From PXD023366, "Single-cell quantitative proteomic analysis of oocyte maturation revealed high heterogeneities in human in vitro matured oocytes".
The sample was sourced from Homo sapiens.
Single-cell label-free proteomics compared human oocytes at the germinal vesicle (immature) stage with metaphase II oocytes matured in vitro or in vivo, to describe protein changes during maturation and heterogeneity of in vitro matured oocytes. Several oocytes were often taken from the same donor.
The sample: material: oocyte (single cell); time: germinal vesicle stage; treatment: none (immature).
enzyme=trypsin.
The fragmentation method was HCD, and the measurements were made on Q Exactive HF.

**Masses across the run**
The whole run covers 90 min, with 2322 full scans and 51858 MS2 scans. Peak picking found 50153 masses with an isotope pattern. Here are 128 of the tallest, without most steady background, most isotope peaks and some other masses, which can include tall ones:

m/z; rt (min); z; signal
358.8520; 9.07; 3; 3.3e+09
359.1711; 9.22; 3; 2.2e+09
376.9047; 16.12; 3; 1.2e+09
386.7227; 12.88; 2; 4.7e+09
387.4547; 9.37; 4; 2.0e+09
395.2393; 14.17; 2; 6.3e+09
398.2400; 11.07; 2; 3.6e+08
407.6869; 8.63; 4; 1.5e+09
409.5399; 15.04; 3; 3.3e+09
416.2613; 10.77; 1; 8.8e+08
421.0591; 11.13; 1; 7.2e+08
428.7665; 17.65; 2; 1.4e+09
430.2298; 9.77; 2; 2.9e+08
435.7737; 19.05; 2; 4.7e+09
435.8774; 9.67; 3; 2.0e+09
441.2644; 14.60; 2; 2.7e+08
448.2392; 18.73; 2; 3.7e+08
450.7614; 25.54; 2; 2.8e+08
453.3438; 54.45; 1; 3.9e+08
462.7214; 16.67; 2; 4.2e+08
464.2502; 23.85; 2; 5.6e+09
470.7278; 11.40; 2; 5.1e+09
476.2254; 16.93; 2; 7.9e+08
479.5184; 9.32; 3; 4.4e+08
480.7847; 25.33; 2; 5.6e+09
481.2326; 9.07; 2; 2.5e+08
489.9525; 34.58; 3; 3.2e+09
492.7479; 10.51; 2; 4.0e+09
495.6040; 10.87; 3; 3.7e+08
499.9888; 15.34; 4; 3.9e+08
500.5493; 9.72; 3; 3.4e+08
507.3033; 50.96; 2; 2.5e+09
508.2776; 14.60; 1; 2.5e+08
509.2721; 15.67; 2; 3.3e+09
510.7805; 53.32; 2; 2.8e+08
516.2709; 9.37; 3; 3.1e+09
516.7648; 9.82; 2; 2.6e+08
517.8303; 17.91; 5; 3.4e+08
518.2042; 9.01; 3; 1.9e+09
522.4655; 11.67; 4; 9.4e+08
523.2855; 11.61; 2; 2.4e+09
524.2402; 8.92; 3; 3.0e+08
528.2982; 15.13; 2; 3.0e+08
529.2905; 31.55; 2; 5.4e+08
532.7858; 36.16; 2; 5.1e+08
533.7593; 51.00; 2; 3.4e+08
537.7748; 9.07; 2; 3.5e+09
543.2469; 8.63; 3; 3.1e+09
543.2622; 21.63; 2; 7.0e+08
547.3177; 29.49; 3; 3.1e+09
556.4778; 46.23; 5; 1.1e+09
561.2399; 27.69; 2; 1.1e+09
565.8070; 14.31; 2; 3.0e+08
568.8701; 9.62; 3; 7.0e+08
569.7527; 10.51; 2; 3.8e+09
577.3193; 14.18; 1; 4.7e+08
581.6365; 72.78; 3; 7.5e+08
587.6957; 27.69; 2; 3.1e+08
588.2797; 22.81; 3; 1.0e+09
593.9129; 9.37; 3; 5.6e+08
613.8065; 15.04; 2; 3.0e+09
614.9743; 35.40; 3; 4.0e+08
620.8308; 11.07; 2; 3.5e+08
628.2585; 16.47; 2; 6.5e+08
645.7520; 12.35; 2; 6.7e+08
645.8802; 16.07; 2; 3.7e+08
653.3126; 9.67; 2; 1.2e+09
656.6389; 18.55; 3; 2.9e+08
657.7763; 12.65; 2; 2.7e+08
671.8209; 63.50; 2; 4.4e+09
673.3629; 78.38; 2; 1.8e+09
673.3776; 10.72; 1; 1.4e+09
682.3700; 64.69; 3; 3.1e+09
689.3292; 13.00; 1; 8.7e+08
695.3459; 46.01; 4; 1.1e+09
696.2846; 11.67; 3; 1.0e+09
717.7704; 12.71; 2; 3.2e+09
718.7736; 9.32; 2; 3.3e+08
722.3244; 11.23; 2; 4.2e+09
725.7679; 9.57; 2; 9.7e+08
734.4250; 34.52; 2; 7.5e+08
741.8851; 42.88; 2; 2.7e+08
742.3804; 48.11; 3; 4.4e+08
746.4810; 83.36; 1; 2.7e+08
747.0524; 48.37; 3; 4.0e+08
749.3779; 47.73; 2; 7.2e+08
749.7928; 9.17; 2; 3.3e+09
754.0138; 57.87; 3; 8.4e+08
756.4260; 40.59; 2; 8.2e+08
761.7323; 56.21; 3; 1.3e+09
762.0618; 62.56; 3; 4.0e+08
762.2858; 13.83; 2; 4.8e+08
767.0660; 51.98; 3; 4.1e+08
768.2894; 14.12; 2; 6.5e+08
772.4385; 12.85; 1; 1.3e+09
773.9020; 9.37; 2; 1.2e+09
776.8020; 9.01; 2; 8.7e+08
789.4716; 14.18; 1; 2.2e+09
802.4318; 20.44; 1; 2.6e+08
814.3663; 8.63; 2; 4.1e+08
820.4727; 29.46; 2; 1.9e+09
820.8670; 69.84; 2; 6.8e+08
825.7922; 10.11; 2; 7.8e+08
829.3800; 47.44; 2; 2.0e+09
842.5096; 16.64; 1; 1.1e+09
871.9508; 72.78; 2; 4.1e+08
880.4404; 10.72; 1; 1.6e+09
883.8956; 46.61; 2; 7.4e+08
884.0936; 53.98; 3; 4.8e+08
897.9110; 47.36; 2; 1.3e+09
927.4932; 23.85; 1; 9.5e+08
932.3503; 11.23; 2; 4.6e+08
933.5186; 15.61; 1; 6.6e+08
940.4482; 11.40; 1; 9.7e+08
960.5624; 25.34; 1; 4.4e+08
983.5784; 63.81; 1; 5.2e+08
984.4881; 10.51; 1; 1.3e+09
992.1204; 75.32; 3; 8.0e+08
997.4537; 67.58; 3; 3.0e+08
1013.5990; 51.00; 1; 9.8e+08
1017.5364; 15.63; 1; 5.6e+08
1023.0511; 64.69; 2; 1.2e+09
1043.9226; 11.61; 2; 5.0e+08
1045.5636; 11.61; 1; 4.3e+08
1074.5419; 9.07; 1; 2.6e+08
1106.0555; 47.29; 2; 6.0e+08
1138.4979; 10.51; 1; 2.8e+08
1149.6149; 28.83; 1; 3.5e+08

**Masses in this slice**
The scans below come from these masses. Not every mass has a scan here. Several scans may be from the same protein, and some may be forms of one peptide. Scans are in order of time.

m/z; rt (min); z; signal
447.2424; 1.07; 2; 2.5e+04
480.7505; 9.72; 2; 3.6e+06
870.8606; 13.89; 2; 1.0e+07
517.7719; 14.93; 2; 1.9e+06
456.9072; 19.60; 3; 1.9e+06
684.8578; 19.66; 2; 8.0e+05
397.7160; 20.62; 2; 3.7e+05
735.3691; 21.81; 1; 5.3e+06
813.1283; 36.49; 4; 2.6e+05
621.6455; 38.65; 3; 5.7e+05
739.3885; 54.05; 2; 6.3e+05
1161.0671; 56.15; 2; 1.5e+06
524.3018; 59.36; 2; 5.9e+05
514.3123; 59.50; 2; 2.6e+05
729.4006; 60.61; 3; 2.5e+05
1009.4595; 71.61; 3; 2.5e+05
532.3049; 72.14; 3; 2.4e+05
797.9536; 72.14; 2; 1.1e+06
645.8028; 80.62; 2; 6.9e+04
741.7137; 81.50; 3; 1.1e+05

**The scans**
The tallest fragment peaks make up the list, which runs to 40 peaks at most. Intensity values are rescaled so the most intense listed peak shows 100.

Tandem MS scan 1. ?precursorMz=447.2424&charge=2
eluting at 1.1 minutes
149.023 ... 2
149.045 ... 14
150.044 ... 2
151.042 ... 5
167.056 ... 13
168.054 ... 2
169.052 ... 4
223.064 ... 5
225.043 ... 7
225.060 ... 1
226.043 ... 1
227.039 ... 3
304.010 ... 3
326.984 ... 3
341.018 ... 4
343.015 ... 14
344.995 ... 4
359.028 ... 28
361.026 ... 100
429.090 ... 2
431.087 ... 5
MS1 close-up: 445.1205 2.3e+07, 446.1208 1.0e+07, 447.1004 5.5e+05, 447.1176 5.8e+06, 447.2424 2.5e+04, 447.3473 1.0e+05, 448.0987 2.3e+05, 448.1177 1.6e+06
Best candidate: none found

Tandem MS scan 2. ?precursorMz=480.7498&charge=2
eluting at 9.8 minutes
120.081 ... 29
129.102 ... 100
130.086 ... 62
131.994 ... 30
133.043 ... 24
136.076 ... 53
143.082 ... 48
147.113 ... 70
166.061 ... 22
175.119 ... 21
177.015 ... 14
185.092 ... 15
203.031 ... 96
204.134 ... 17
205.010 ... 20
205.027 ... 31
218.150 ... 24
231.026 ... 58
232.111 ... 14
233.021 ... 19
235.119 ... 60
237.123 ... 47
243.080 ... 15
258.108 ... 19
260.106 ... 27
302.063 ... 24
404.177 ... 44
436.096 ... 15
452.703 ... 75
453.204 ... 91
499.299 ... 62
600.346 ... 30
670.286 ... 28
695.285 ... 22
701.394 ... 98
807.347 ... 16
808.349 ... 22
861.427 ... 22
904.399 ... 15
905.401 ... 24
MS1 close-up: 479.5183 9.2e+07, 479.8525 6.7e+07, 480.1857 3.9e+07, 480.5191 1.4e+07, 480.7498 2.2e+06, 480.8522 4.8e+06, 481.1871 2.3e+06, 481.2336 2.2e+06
Best candidate: VC(+57.02)TTPINR, 99%
Source protein: Cytoplasmic polyadenylation element-binding protein 1 (CPEB1, Q9BZB8)
Fragment matches:
| m/z | ion |
|---|---|
| 133.043 | imm. C(cam) |
| 175.119 | y1 |
| 232.111 | a2 |
| 260.106 | b2 |
| 499.299 | y4 |
| 600.346 | y5 |
| 701.394 | y6 |
| 861.427 | y7 |

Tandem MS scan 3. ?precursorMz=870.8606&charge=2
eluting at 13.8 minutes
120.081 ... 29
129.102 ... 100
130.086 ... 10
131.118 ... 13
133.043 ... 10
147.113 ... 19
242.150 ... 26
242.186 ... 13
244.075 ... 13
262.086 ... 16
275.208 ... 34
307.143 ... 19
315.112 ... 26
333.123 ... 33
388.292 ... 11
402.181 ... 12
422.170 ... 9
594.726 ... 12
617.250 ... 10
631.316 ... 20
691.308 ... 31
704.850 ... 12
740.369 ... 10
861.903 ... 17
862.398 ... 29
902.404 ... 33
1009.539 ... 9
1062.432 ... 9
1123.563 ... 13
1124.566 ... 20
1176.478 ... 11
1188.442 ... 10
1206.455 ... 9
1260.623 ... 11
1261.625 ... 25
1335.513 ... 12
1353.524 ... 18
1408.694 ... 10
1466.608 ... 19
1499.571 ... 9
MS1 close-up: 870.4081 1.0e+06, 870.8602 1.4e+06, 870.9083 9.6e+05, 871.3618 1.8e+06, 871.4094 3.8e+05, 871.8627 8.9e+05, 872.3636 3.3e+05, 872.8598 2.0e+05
Best candidate: LQC(+57.02)YNC(+57.02)PNPTADC(+57.02)K, 99%
Source protein: CD59 glycoprotein (CD59, P13987)
Fragment matches:
| m/z | ion |
|---|---|
| 129.102 | y1-H2O |
| 130.086 | y1-NH3 |
| 133.043 | imm. C(cam) |
| 147.113 | y1 |
| 242.150 | b2 |
| 307.143 | y2 |
| 402.181 | b3 |
| 422.170 | y3 |
| 691.308 | y6 |
| 902.404 | y8 |
| 1062.432 | y9 |
| 1176.478 | y10 |
| 1499.571 | y12 |

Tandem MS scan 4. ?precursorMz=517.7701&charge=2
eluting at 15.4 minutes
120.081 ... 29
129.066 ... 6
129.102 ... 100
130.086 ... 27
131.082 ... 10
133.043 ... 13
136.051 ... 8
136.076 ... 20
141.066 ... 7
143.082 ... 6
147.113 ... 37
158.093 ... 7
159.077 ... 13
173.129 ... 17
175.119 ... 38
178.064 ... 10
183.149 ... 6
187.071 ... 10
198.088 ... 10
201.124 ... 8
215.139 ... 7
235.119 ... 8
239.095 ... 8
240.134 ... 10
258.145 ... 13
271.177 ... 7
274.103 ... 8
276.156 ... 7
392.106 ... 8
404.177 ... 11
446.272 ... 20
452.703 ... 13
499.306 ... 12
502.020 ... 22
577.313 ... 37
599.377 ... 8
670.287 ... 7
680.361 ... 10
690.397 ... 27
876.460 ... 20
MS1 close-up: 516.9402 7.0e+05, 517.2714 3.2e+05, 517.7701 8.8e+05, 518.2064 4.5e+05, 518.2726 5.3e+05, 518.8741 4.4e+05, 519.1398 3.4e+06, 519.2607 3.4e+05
Best candidate: ASGELMTVAR, 99%
Source protein: Glutamate--cysteine ligase catalytic subunit (GCLC, P48506)
Fragment matches:
| m/z | ion |
|---|---|
| 131.082 | a2 |
| 141.066 | b2-H2O |
| 158.093 | y1-NH3 |
| 159.077 | b2 |
| 175.119 | y1 |
| 198.088 | b3-H2O |
| 274.103 | internal SGE |
| 446.272 | y4 |
| 577.313 | y5 |
| 690.397 | y6 |
| 876.460 | y8 |

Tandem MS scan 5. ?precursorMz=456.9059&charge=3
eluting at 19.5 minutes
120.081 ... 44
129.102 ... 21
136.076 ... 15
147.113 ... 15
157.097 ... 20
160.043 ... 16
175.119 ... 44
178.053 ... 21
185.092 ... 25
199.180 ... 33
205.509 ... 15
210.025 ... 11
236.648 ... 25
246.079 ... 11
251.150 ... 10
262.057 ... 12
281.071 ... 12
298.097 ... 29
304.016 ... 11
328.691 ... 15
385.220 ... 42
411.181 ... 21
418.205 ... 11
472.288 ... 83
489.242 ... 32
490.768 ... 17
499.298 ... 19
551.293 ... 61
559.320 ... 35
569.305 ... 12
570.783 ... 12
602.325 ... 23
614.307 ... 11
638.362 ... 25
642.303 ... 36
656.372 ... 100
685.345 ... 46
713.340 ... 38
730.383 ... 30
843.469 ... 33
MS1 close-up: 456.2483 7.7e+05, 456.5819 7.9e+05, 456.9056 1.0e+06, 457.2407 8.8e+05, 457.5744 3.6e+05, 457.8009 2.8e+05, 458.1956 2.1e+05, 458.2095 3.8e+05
Best candidate: DRLPC(+57.02)APSPISR, 99%
Source protein: Zona pellucida sperm-binding protein 4 (ZP4, Q12836)
Fragment matches:
| m/z | ion |
|---|---|
| 157.097 | internal PS-CO |
| 175.119 | y1 |
| 185.092 | internal PS |
| 236.648 | y4++ |
| 328.691 | y6++ |
| 385.220 | b3 |
| 472.288 | y4 |
| 559.320 | y5 |
| 614.307 | a5 |
| 638.362 | y6-H2O |
| 642.303 | b5 |
| 656.372 | y6 |
| 685.345 | a6 |
| 713.340 | b6 |
Likely also present: LLC(+57.02)HLQLAQDR, charge 3, m/z 456.25; its peaks: y3 418.205, y4 489.242, y5 602.325, y6 730.383, y7 843.469

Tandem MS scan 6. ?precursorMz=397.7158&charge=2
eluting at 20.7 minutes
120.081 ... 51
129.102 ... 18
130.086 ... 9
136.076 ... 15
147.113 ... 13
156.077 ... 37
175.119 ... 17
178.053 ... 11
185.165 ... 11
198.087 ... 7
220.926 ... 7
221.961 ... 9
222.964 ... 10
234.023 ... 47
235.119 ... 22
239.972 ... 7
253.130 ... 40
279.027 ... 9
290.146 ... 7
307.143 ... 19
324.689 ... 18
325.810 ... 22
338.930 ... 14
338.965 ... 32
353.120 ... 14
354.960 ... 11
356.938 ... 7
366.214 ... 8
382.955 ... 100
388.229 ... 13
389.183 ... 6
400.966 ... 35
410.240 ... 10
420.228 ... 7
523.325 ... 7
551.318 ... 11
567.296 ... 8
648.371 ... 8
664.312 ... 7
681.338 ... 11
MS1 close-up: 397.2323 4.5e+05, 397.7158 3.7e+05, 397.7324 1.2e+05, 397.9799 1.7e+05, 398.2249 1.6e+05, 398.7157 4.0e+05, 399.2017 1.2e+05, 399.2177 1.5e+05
Best candidate: INFMAAK, 80%
Source protein: Insulin-degrading enzyme (IDE, P14735), if the peptide is right
Fragment matches:
| m/z | ion |
|---|---|
| 120.081 | imm. F |
| 129.102 | y1-H2O |
| 130.086 | y1-NH3 |
| 147.113 | y1 |
| 420.228 | y4 |
| 567.296 | y5 |
| 664.312 | y6-NH3 |
| 681.338 | y6 |

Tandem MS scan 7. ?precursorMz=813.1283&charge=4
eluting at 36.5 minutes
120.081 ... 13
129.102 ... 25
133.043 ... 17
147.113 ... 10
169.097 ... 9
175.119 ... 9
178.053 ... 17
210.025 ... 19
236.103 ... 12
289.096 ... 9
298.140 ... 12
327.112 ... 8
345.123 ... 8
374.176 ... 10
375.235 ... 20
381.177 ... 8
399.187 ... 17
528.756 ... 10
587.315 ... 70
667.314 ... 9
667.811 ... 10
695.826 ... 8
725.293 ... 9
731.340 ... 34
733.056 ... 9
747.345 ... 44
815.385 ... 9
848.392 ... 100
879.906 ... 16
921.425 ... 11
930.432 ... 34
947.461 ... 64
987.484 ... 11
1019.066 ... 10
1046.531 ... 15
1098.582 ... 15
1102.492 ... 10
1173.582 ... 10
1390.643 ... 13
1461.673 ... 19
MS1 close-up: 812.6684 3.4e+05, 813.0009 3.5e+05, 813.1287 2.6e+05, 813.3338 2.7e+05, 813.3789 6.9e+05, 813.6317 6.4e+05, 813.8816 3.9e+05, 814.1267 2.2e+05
Best candidate: GPVHLHC(+57.02)SVSVC(+57.02)QPAETPSC(+57.02)VVTC(+57.02)PDLSR, 99%
Source protein: Zona pellucida sperm-binding protein 4 (ZP4, Q12836)
Fragment matches:
| m/z | ion |
|---|---|
| 133.043 | imm. C(cam) |
| 169.097 | internal PA |
| 175.119 | y1 |
| 289.096 | internal C(+57.02)Q |
| 298.140 | internal PAE |
| 327.112 | internal PSC(+57.02)-H2O |
| 345.123 | internal PSC(+57.02) |
| 374.176 | y6++ |
| 375.235 | y3 |
| 399.187 | internal PAET |
| 528.756 | b10-H2O++ |
| 587.315 | y5 |
| 667.314 | b12++ |
| 667.811 | b12++ M+1 |
| 695.826 | y12++ |
| 731.340 | b13++ |
| 747.345 | y6 |
| 815.385 | b15++ |
| 848.392 | y7 |
| 879.906 | b16++ |
| 921.425 | b17-H2O++ |
| 930.432 | b17++ |
| 947.461 | y8 |
| 987.484 | b9 |
| 1046.531 | y9 |
| 1102.492 | b20++ |
| 1173.582 | b11 |
| 1390.643 | y12 |
| 1461.673 | b13 |

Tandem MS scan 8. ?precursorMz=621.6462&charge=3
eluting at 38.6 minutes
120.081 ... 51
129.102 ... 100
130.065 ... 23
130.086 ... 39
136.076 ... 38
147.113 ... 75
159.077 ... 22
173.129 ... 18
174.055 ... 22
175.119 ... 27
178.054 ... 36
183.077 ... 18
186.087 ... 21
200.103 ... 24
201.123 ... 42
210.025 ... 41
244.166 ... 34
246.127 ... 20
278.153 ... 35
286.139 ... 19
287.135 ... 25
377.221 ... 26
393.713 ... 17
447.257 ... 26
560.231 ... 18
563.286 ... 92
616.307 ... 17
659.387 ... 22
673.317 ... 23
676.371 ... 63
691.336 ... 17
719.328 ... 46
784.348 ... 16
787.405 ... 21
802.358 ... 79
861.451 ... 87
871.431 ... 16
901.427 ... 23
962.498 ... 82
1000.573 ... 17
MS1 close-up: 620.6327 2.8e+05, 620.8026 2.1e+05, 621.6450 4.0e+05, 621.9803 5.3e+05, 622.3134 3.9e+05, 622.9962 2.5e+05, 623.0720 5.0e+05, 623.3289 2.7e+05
Best candidate: GDKDGSLEVTGQLGEVMK, 99%
Source protein: Lon protease homolog, mitochondrial (LONP1, P36776)
Fragment matches:
| m/z | ion |
|---|---|
| 129.102 | y1-H2O |
| 130.086 | y1-NH3 |
| 147.113 | y1 |
| 159.077 | internal TG |
| 173.129 | internal SL-CO |
| 186.087 | internal GQ |
| 201.123 | internal SL |
| 278.153 | y2 |
| 286.139 | internal GEV |
| 287.135 | internal TGQ |
| 377.221 | y3 |
| 393.713 | y7-H2O++ |
| 560.231 | b6 |
| 563.286 | y5 |
| 673.317 | b7 |
| 676.371 | y6 |
| 784.348 | b8-H2O |
| 787.405 | y7-NH3 |
| 802.358 | b8 |
| 861.451 | y8 |
| 901.427 | b9 |
| 962.498 | y9 |

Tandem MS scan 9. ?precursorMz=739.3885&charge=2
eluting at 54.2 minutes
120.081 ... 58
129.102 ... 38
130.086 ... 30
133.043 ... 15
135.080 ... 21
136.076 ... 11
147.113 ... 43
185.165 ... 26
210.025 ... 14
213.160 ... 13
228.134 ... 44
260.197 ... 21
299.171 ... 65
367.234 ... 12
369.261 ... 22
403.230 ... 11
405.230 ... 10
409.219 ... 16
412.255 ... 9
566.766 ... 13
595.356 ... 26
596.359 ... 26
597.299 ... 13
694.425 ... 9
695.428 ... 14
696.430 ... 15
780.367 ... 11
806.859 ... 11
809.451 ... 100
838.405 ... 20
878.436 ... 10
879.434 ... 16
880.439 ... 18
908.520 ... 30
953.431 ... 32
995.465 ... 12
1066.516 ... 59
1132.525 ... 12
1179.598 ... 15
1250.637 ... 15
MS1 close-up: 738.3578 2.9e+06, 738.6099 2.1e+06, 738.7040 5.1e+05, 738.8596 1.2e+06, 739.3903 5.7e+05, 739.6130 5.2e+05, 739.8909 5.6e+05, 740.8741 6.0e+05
Best candidate: INAILDNSLDFSR, 99%
Source protein: Cytoplasmic polyadenylation element-binding protein 1 (CPEB1, Q9BZB8)
Fragment matches:
| m/z | ion |
|---|---|
| 120.081 | imm. F |
| 228.134 | b2 |
| 299.171 | b3 |
| 409.219 | y3 |
| 412.255 | b4 |
| 838.405 | y7 |
| 953.431 | y8 |
| 1066.516 | y9 |
| 1179.598 | y10 |
| 1250.637 | y11 |

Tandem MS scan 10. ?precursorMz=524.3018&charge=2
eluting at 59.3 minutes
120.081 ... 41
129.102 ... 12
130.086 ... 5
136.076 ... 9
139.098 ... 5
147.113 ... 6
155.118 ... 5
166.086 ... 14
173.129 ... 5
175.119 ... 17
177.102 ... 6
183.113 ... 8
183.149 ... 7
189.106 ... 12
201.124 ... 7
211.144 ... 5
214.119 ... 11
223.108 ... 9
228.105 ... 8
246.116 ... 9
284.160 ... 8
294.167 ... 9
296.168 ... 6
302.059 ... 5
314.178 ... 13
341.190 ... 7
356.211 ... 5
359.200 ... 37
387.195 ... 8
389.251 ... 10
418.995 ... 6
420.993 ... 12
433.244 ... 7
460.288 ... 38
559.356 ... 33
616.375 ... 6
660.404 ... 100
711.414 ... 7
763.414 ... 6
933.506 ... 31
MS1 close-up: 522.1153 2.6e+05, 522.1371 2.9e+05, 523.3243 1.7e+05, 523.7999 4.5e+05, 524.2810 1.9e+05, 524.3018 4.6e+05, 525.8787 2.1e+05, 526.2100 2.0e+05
Best candidate: KGVSWTTIR, 90%
Source protein: Dynein axonemal heavy chain 5 (DNAH5, Q8TE73)
Fragment matches:
| m/z | ion |
|---|---|
| 175.119 | y1 |
| 389.251 | y3 |
| 763.414 | y6 |

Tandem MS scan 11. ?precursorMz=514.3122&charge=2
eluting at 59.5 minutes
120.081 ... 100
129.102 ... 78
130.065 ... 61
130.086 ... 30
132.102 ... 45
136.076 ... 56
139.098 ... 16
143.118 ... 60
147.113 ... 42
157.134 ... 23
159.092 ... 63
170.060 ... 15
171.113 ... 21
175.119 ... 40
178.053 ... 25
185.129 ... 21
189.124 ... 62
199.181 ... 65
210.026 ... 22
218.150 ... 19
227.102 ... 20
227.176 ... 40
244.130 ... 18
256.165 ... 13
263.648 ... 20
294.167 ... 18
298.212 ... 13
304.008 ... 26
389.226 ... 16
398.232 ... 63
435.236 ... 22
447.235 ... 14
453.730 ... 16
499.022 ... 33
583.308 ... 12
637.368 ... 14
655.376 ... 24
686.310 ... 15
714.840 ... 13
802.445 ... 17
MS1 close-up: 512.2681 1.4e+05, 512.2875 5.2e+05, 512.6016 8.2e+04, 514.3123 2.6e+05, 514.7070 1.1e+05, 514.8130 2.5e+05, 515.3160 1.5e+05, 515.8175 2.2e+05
Best candidate: KEVNLAAAVI, 60%; alternatively VANIIAEVAK, 5%
Another sequence also explains some of the peaks.
Source protein: Voltage-dependent calcium channel gamma-6 subunit (CACNG6, Q9BXT2), if the peptide is right
Fragment matches under the best match:
| m/z | ion |
|---|---|
| 132.102 | y1 |
| 637.368 | b6-H2O |
| 655.376 | b6 |

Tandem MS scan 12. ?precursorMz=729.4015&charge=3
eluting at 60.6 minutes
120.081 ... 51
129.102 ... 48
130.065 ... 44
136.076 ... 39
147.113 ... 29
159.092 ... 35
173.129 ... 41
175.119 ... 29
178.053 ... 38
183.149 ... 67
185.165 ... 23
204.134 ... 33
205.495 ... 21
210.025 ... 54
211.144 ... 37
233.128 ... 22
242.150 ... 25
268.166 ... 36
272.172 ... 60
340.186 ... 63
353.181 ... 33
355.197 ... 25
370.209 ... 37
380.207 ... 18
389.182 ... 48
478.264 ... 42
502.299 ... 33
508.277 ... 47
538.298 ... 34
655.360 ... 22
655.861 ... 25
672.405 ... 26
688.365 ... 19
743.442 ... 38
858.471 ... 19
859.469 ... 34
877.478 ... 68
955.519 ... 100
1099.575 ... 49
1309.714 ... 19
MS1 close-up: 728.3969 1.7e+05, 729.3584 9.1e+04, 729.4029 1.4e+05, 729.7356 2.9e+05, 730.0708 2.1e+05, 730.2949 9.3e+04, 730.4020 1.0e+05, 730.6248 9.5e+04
Best candidate: QLQPAPLEPLGSPDAGLGAAVGK, 99%
Source protein: Sorting nexin-4 (SNX4, O95219)
Fragment matches:
| m/z | ion |
|---|---|
| 129.102 | y1-H2O |
| 147.113 | y1 |
| 183.149 | internal PL-CO |
| 204.134 | y2 |
| 211.144 | internal PL |
| 242.150 | b2 |
| 268.166 | internal PLG |
| 340.186 | internal PLE |
| 353.181 | b3-NH3 |
| 355.197 | internal PLGS |
| 370.209 | b3 |
| 478.264 | y11++ |
| 502.299 | y6 |
| 508.277 | internal PAPLE |
| 538.298 | b5 |
| 655.360 | y15++ |
| 655.861 | y15++ M+1 |
| 672.405 | y8 |
| 743.442 | y9 |
| 858.471 | y10 |
| 859.469 | b8-H2O |
| 877.478 | b8 |
| 955.519 | y11 |
| 1099.575 | y13 |
| 1309.714 | y15 |

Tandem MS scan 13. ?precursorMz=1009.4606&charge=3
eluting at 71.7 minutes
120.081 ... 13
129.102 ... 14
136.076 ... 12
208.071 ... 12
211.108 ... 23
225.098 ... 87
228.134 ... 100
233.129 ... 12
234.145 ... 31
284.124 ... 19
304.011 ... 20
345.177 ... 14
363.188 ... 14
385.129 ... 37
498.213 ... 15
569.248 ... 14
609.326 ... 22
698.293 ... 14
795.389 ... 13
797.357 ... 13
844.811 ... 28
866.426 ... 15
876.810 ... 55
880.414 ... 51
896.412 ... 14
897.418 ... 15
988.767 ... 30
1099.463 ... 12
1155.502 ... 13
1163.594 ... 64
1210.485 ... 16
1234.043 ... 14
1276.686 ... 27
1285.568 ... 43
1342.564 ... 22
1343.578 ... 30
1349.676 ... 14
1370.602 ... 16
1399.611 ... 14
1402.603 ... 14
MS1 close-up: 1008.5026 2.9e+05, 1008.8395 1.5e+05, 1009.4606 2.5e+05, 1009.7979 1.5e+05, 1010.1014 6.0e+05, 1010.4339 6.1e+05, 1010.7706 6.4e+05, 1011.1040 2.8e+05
Best candidate: VQIDPYLEDSLC(+57.02)HIC(+57.02)SSQPGPFFC(+57.02)R picked at isotope +1, 60%
Source protein: Cytoplasmic polyadenylation element-binding protein 1 (CPEB1, Q9BZB8), if the peptide is right
Fragment matches:
| m/z | ion |
|---|---|
| 120.081 | imm. F |
| 136.076 | imm. Y |
| 211.108 | b2-NH3 |
| 228.134 | b2 |
| 498.213 | internal SLC(+57.02)H |
| 880.414 | y7 |
| 1155.502 | y19++ |
| 1285.568 | y21++ |
| 1342.564 | y11 |
| 1343.578 | y11 M+1 |
| 1399.611 | y23++ |

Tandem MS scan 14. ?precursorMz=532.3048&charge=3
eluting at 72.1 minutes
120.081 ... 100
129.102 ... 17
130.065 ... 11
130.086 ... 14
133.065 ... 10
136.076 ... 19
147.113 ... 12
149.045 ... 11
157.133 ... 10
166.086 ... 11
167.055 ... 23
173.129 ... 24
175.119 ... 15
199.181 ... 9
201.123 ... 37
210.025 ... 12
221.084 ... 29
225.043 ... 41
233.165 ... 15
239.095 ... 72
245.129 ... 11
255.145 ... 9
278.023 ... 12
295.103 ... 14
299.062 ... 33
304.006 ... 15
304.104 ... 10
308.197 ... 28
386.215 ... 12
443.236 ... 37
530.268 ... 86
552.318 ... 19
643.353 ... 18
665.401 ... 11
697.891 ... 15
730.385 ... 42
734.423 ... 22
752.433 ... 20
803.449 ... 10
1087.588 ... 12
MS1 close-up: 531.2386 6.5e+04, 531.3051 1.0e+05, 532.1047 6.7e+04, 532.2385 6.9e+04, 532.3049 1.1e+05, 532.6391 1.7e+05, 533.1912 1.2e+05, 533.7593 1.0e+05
Best candidate: ISPPLPFLSLSGGGPR, 99%
Source protein: Cytoplasmic polyadenylation element-binding protein 1 (CPEB1, Q9BZB8)
Fragment matches:
| m/z | ion |
|---|---|
| 120.081 | imm. F |
| 173.129 | a2 |
| 175.119 | y1 |
| 201.123 | b2 |
| 245.129 | internal PF |
| 255.145 | y2-NH3 |
| 308.197 | internal PPL |
| 386.215 | y4 |
| 443.236 | y5 |
| 530.268 | y6 |
| 552.318 | internal PPLPF |
| 643.353 | y7 |
| 665.401 | internal PPLPFL |
| 697.891 | y14++ |
| 730.385 | y8 |
| 734.423 | b7-H2O |
| 752.433 | b7 |
| 1087.588 | y11 |

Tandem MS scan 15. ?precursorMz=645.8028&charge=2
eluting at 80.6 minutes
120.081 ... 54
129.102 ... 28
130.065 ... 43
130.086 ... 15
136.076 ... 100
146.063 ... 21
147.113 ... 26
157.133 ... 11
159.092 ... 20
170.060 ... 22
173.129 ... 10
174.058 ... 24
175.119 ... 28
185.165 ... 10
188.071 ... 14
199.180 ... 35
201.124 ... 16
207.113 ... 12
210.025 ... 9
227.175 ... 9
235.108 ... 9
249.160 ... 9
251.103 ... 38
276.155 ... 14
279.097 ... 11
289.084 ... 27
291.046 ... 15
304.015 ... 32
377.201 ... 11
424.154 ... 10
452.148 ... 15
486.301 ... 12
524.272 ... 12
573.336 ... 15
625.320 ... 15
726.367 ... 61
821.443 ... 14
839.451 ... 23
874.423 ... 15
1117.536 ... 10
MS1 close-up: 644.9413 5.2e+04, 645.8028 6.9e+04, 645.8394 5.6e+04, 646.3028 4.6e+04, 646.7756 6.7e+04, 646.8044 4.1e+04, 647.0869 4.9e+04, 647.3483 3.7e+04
Best candidate: (+42.01)-MDYLTTFTEK, 99%
Source protein: Isoform 2 of Oxidation resistance protein 1 (OXR1, Q8N573-2)
Fragment matches:
| m/z | ion |
|---|---|
| 120.081 | imm. F |
| 129.102 | y1-H2O |
| 130.086 | y1-NH3 |
| 136.076 | imm. Y |
| 146.063 | a1 |
| 147.113 | y1 |
| 174.058 | b1 |
| 251.103 | internal DY-CO |
| 276.155 | y2 |
| 279.097 | internal DY |
| 289.084 | b2 |
| 377.201 | y3 |
| 424.154 | a3 |
| 452.148 | b3 |
| 524.272 | y4 |
| 625.320 | y5 |
| 726.367 | y6 |
| 821.443 | y7-H2O |
| 839.451 | y7 |
| 1117.536 | y9 |

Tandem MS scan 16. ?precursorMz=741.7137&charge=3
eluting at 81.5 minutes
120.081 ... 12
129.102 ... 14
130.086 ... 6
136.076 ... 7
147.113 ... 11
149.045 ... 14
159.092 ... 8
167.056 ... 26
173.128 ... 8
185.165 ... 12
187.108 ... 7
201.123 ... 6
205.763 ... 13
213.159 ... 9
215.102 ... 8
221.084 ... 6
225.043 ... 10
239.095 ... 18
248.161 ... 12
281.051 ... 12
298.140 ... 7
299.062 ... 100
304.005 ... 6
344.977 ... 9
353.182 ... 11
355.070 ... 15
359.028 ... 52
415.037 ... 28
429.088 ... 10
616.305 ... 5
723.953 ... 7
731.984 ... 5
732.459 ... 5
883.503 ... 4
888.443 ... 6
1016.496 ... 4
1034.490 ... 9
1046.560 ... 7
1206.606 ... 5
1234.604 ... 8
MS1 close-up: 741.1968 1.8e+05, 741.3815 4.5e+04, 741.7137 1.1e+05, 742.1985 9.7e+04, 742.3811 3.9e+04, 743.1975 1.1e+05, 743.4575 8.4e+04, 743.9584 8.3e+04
Best candidate: VDTVEDFWALYSHIQLASK picked at isotope +1, 60%
Source protein: Eukaryotic translation initiation factor 4E type 1B (EIF4E1B, A6NMX2), if the peptide is right
Fragment matches:
| m/z | ion |
|---|---|
| 120.081 | imm. F |
| 129.102 | y1-H2O |
| 130.086 | y1-NH3 |
| 136.076 | imm. Y |
| 147.113 | y1 |
| 159.092 | imm. W |
| 187.108 | a2 |
| 201.123 | y4-NH3++ |
| 215.102 | b2 |
| 298.140 | b3-H2O |
| 883.503 | y8 |
| 1046.560 | y9 |

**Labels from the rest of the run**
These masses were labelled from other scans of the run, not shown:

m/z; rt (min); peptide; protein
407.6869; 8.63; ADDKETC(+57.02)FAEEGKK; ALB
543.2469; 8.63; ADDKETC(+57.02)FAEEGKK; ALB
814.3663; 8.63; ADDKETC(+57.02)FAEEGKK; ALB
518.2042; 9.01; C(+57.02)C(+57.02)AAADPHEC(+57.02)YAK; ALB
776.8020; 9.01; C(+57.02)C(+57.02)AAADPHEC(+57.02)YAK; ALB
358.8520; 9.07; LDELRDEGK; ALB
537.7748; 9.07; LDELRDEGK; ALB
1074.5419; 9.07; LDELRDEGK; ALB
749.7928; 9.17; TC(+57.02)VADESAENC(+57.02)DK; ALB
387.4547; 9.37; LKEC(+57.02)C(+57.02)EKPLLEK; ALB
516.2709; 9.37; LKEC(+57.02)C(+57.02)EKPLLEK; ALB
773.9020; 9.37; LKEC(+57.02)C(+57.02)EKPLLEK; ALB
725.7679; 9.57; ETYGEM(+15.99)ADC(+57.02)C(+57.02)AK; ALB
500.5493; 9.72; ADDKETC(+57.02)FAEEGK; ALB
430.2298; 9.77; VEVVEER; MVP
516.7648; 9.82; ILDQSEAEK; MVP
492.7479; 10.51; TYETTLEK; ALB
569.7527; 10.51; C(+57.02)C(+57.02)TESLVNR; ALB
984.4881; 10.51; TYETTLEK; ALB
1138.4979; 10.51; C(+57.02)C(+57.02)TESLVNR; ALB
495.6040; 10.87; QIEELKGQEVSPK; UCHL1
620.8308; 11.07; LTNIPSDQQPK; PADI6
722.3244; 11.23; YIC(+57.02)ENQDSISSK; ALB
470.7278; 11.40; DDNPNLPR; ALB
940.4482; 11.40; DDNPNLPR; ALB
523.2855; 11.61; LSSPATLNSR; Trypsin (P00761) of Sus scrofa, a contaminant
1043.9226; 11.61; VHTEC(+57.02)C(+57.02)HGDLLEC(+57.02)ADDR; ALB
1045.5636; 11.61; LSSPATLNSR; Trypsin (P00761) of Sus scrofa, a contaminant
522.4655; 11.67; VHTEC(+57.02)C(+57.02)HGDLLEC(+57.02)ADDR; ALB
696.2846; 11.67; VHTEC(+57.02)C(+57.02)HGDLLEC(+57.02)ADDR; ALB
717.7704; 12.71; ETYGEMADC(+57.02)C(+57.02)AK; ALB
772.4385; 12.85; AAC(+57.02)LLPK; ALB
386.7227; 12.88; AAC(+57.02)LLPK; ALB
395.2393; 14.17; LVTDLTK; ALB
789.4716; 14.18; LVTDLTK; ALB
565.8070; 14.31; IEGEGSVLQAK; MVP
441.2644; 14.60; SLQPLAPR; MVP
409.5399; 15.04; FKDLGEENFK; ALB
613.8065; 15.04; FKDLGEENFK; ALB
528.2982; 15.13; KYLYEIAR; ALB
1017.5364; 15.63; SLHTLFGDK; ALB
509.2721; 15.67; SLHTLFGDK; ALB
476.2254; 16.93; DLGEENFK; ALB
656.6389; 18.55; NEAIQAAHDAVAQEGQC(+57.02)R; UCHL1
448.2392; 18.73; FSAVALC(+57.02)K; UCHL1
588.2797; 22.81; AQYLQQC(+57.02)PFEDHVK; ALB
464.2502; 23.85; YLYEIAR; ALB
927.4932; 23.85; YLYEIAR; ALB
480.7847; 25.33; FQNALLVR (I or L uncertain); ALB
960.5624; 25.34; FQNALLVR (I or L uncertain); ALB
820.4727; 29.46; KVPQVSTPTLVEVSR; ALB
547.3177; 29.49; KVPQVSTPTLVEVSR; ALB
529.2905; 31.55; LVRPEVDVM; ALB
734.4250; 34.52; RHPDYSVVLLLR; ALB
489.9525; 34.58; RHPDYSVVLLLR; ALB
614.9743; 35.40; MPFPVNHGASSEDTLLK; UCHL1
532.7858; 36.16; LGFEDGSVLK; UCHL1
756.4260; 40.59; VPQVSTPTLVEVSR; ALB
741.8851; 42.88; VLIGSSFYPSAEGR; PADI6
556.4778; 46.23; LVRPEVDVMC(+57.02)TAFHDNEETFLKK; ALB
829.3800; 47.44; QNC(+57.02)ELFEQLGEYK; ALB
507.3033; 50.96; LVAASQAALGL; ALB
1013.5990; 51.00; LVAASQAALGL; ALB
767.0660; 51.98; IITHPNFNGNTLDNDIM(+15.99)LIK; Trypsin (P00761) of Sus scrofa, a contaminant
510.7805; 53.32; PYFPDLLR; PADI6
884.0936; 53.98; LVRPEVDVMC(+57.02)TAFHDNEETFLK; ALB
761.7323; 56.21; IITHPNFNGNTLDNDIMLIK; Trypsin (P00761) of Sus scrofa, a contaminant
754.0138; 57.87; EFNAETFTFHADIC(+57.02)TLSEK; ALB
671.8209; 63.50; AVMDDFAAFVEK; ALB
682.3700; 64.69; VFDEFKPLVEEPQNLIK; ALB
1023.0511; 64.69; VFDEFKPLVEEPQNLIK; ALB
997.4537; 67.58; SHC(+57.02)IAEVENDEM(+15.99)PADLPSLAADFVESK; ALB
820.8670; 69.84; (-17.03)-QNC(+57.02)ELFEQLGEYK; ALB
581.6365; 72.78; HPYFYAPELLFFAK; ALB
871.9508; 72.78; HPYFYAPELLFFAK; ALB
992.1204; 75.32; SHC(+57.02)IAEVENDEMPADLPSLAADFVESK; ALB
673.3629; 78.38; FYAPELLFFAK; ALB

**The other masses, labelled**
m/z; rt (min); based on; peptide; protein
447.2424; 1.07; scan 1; unknown; -
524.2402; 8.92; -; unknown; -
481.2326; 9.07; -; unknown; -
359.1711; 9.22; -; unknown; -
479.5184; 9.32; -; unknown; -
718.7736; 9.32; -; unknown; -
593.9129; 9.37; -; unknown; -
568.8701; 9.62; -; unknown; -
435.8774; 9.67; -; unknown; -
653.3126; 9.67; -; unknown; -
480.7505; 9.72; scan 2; VC(+57.02)TTPINR; CPEB1
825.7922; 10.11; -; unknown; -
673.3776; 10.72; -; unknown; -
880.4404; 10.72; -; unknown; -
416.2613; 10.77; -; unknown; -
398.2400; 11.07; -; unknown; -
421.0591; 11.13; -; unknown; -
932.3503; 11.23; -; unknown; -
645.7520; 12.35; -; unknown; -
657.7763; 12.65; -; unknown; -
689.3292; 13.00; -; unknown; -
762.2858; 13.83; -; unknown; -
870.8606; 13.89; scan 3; LQC(+57.02)YNC(+57.02)PNPTADC(+57.02)K; CD59
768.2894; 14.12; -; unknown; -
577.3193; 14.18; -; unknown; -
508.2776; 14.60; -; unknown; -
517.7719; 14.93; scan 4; ASGELMTVAR; GCLC
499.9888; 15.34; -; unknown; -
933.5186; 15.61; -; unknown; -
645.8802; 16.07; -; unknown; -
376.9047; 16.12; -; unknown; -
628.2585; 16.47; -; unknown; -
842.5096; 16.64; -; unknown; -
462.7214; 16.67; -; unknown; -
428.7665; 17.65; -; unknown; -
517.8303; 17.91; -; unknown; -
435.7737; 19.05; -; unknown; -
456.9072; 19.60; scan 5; DRLPC(+57.02)APSPISR; ZP4
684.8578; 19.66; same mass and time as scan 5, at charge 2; DRLPC(+57.02)APSPISR; ZP4
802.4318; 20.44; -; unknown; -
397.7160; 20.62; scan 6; INFMAAK (uncertain); IDE, if the peptide is right
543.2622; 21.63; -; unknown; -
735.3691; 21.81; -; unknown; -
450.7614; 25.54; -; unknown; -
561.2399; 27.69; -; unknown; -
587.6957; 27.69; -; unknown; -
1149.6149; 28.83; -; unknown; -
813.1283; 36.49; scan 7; GPVHLHC(+57.02)SVSVC(+57.02)QPAETPSC(+57.02)VVTC(+57.02)PDLSR; ZP4
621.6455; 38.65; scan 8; GDKDGSLEVTGQLGEVMK; LONP1
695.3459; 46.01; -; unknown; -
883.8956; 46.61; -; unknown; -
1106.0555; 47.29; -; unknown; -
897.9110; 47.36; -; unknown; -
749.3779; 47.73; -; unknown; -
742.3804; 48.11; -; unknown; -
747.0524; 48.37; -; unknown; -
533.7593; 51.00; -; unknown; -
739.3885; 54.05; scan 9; INAILDNSLDFSR; CPEB1
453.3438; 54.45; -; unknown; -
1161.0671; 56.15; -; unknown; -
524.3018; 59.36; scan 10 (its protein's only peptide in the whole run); KGVSWTTIR; DNAH5 (rests on one peptide)
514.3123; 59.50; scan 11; KEVNLAAAVI (uncertain); CACNG6, if the peptide is right
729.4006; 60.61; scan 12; QLQPAPLEPLGSPDAGLGAAVGK; SNX4
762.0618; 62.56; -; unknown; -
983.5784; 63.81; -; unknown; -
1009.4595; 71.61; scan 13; VQIDPYLEDSLC(+57.02)HIC(+57.02)SSQPGPFFC(+57.02)R picked at isotope +1 (uncertain); CPEB1, if the peptide is right
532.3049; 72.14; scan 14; ISPPLPFLSLSGGGPR; CPEB1
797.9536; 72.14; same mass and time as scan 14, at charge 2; ISPPLPFLSLSGGGPR; CPEB1
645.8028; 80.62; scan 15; (+42.01)-MDYLTTFTEK; OXR1
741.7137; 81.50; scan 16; VDTVEDFWALYSHIQLASK picked at isotope +1 (uncertain); EIF4E1B, if the peptide is right
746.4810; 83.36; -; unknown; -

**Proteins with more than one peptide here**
- Scans 2, 9 and 14: 3 peptides of Cytoplasmic polyadenylation element-binding protein 1 (CPEB1, Q9BZB8). These scans cover residues 36-56 and 207-222 of its 566 residues. Scan 13 may belong here too.
- Scans 5 and 7: 2 peptides of Zona pellucida sperm-binding protein 4 (ZP4, Q12836). These scans cover residues 150-161 and 436-464 of its 540 residues.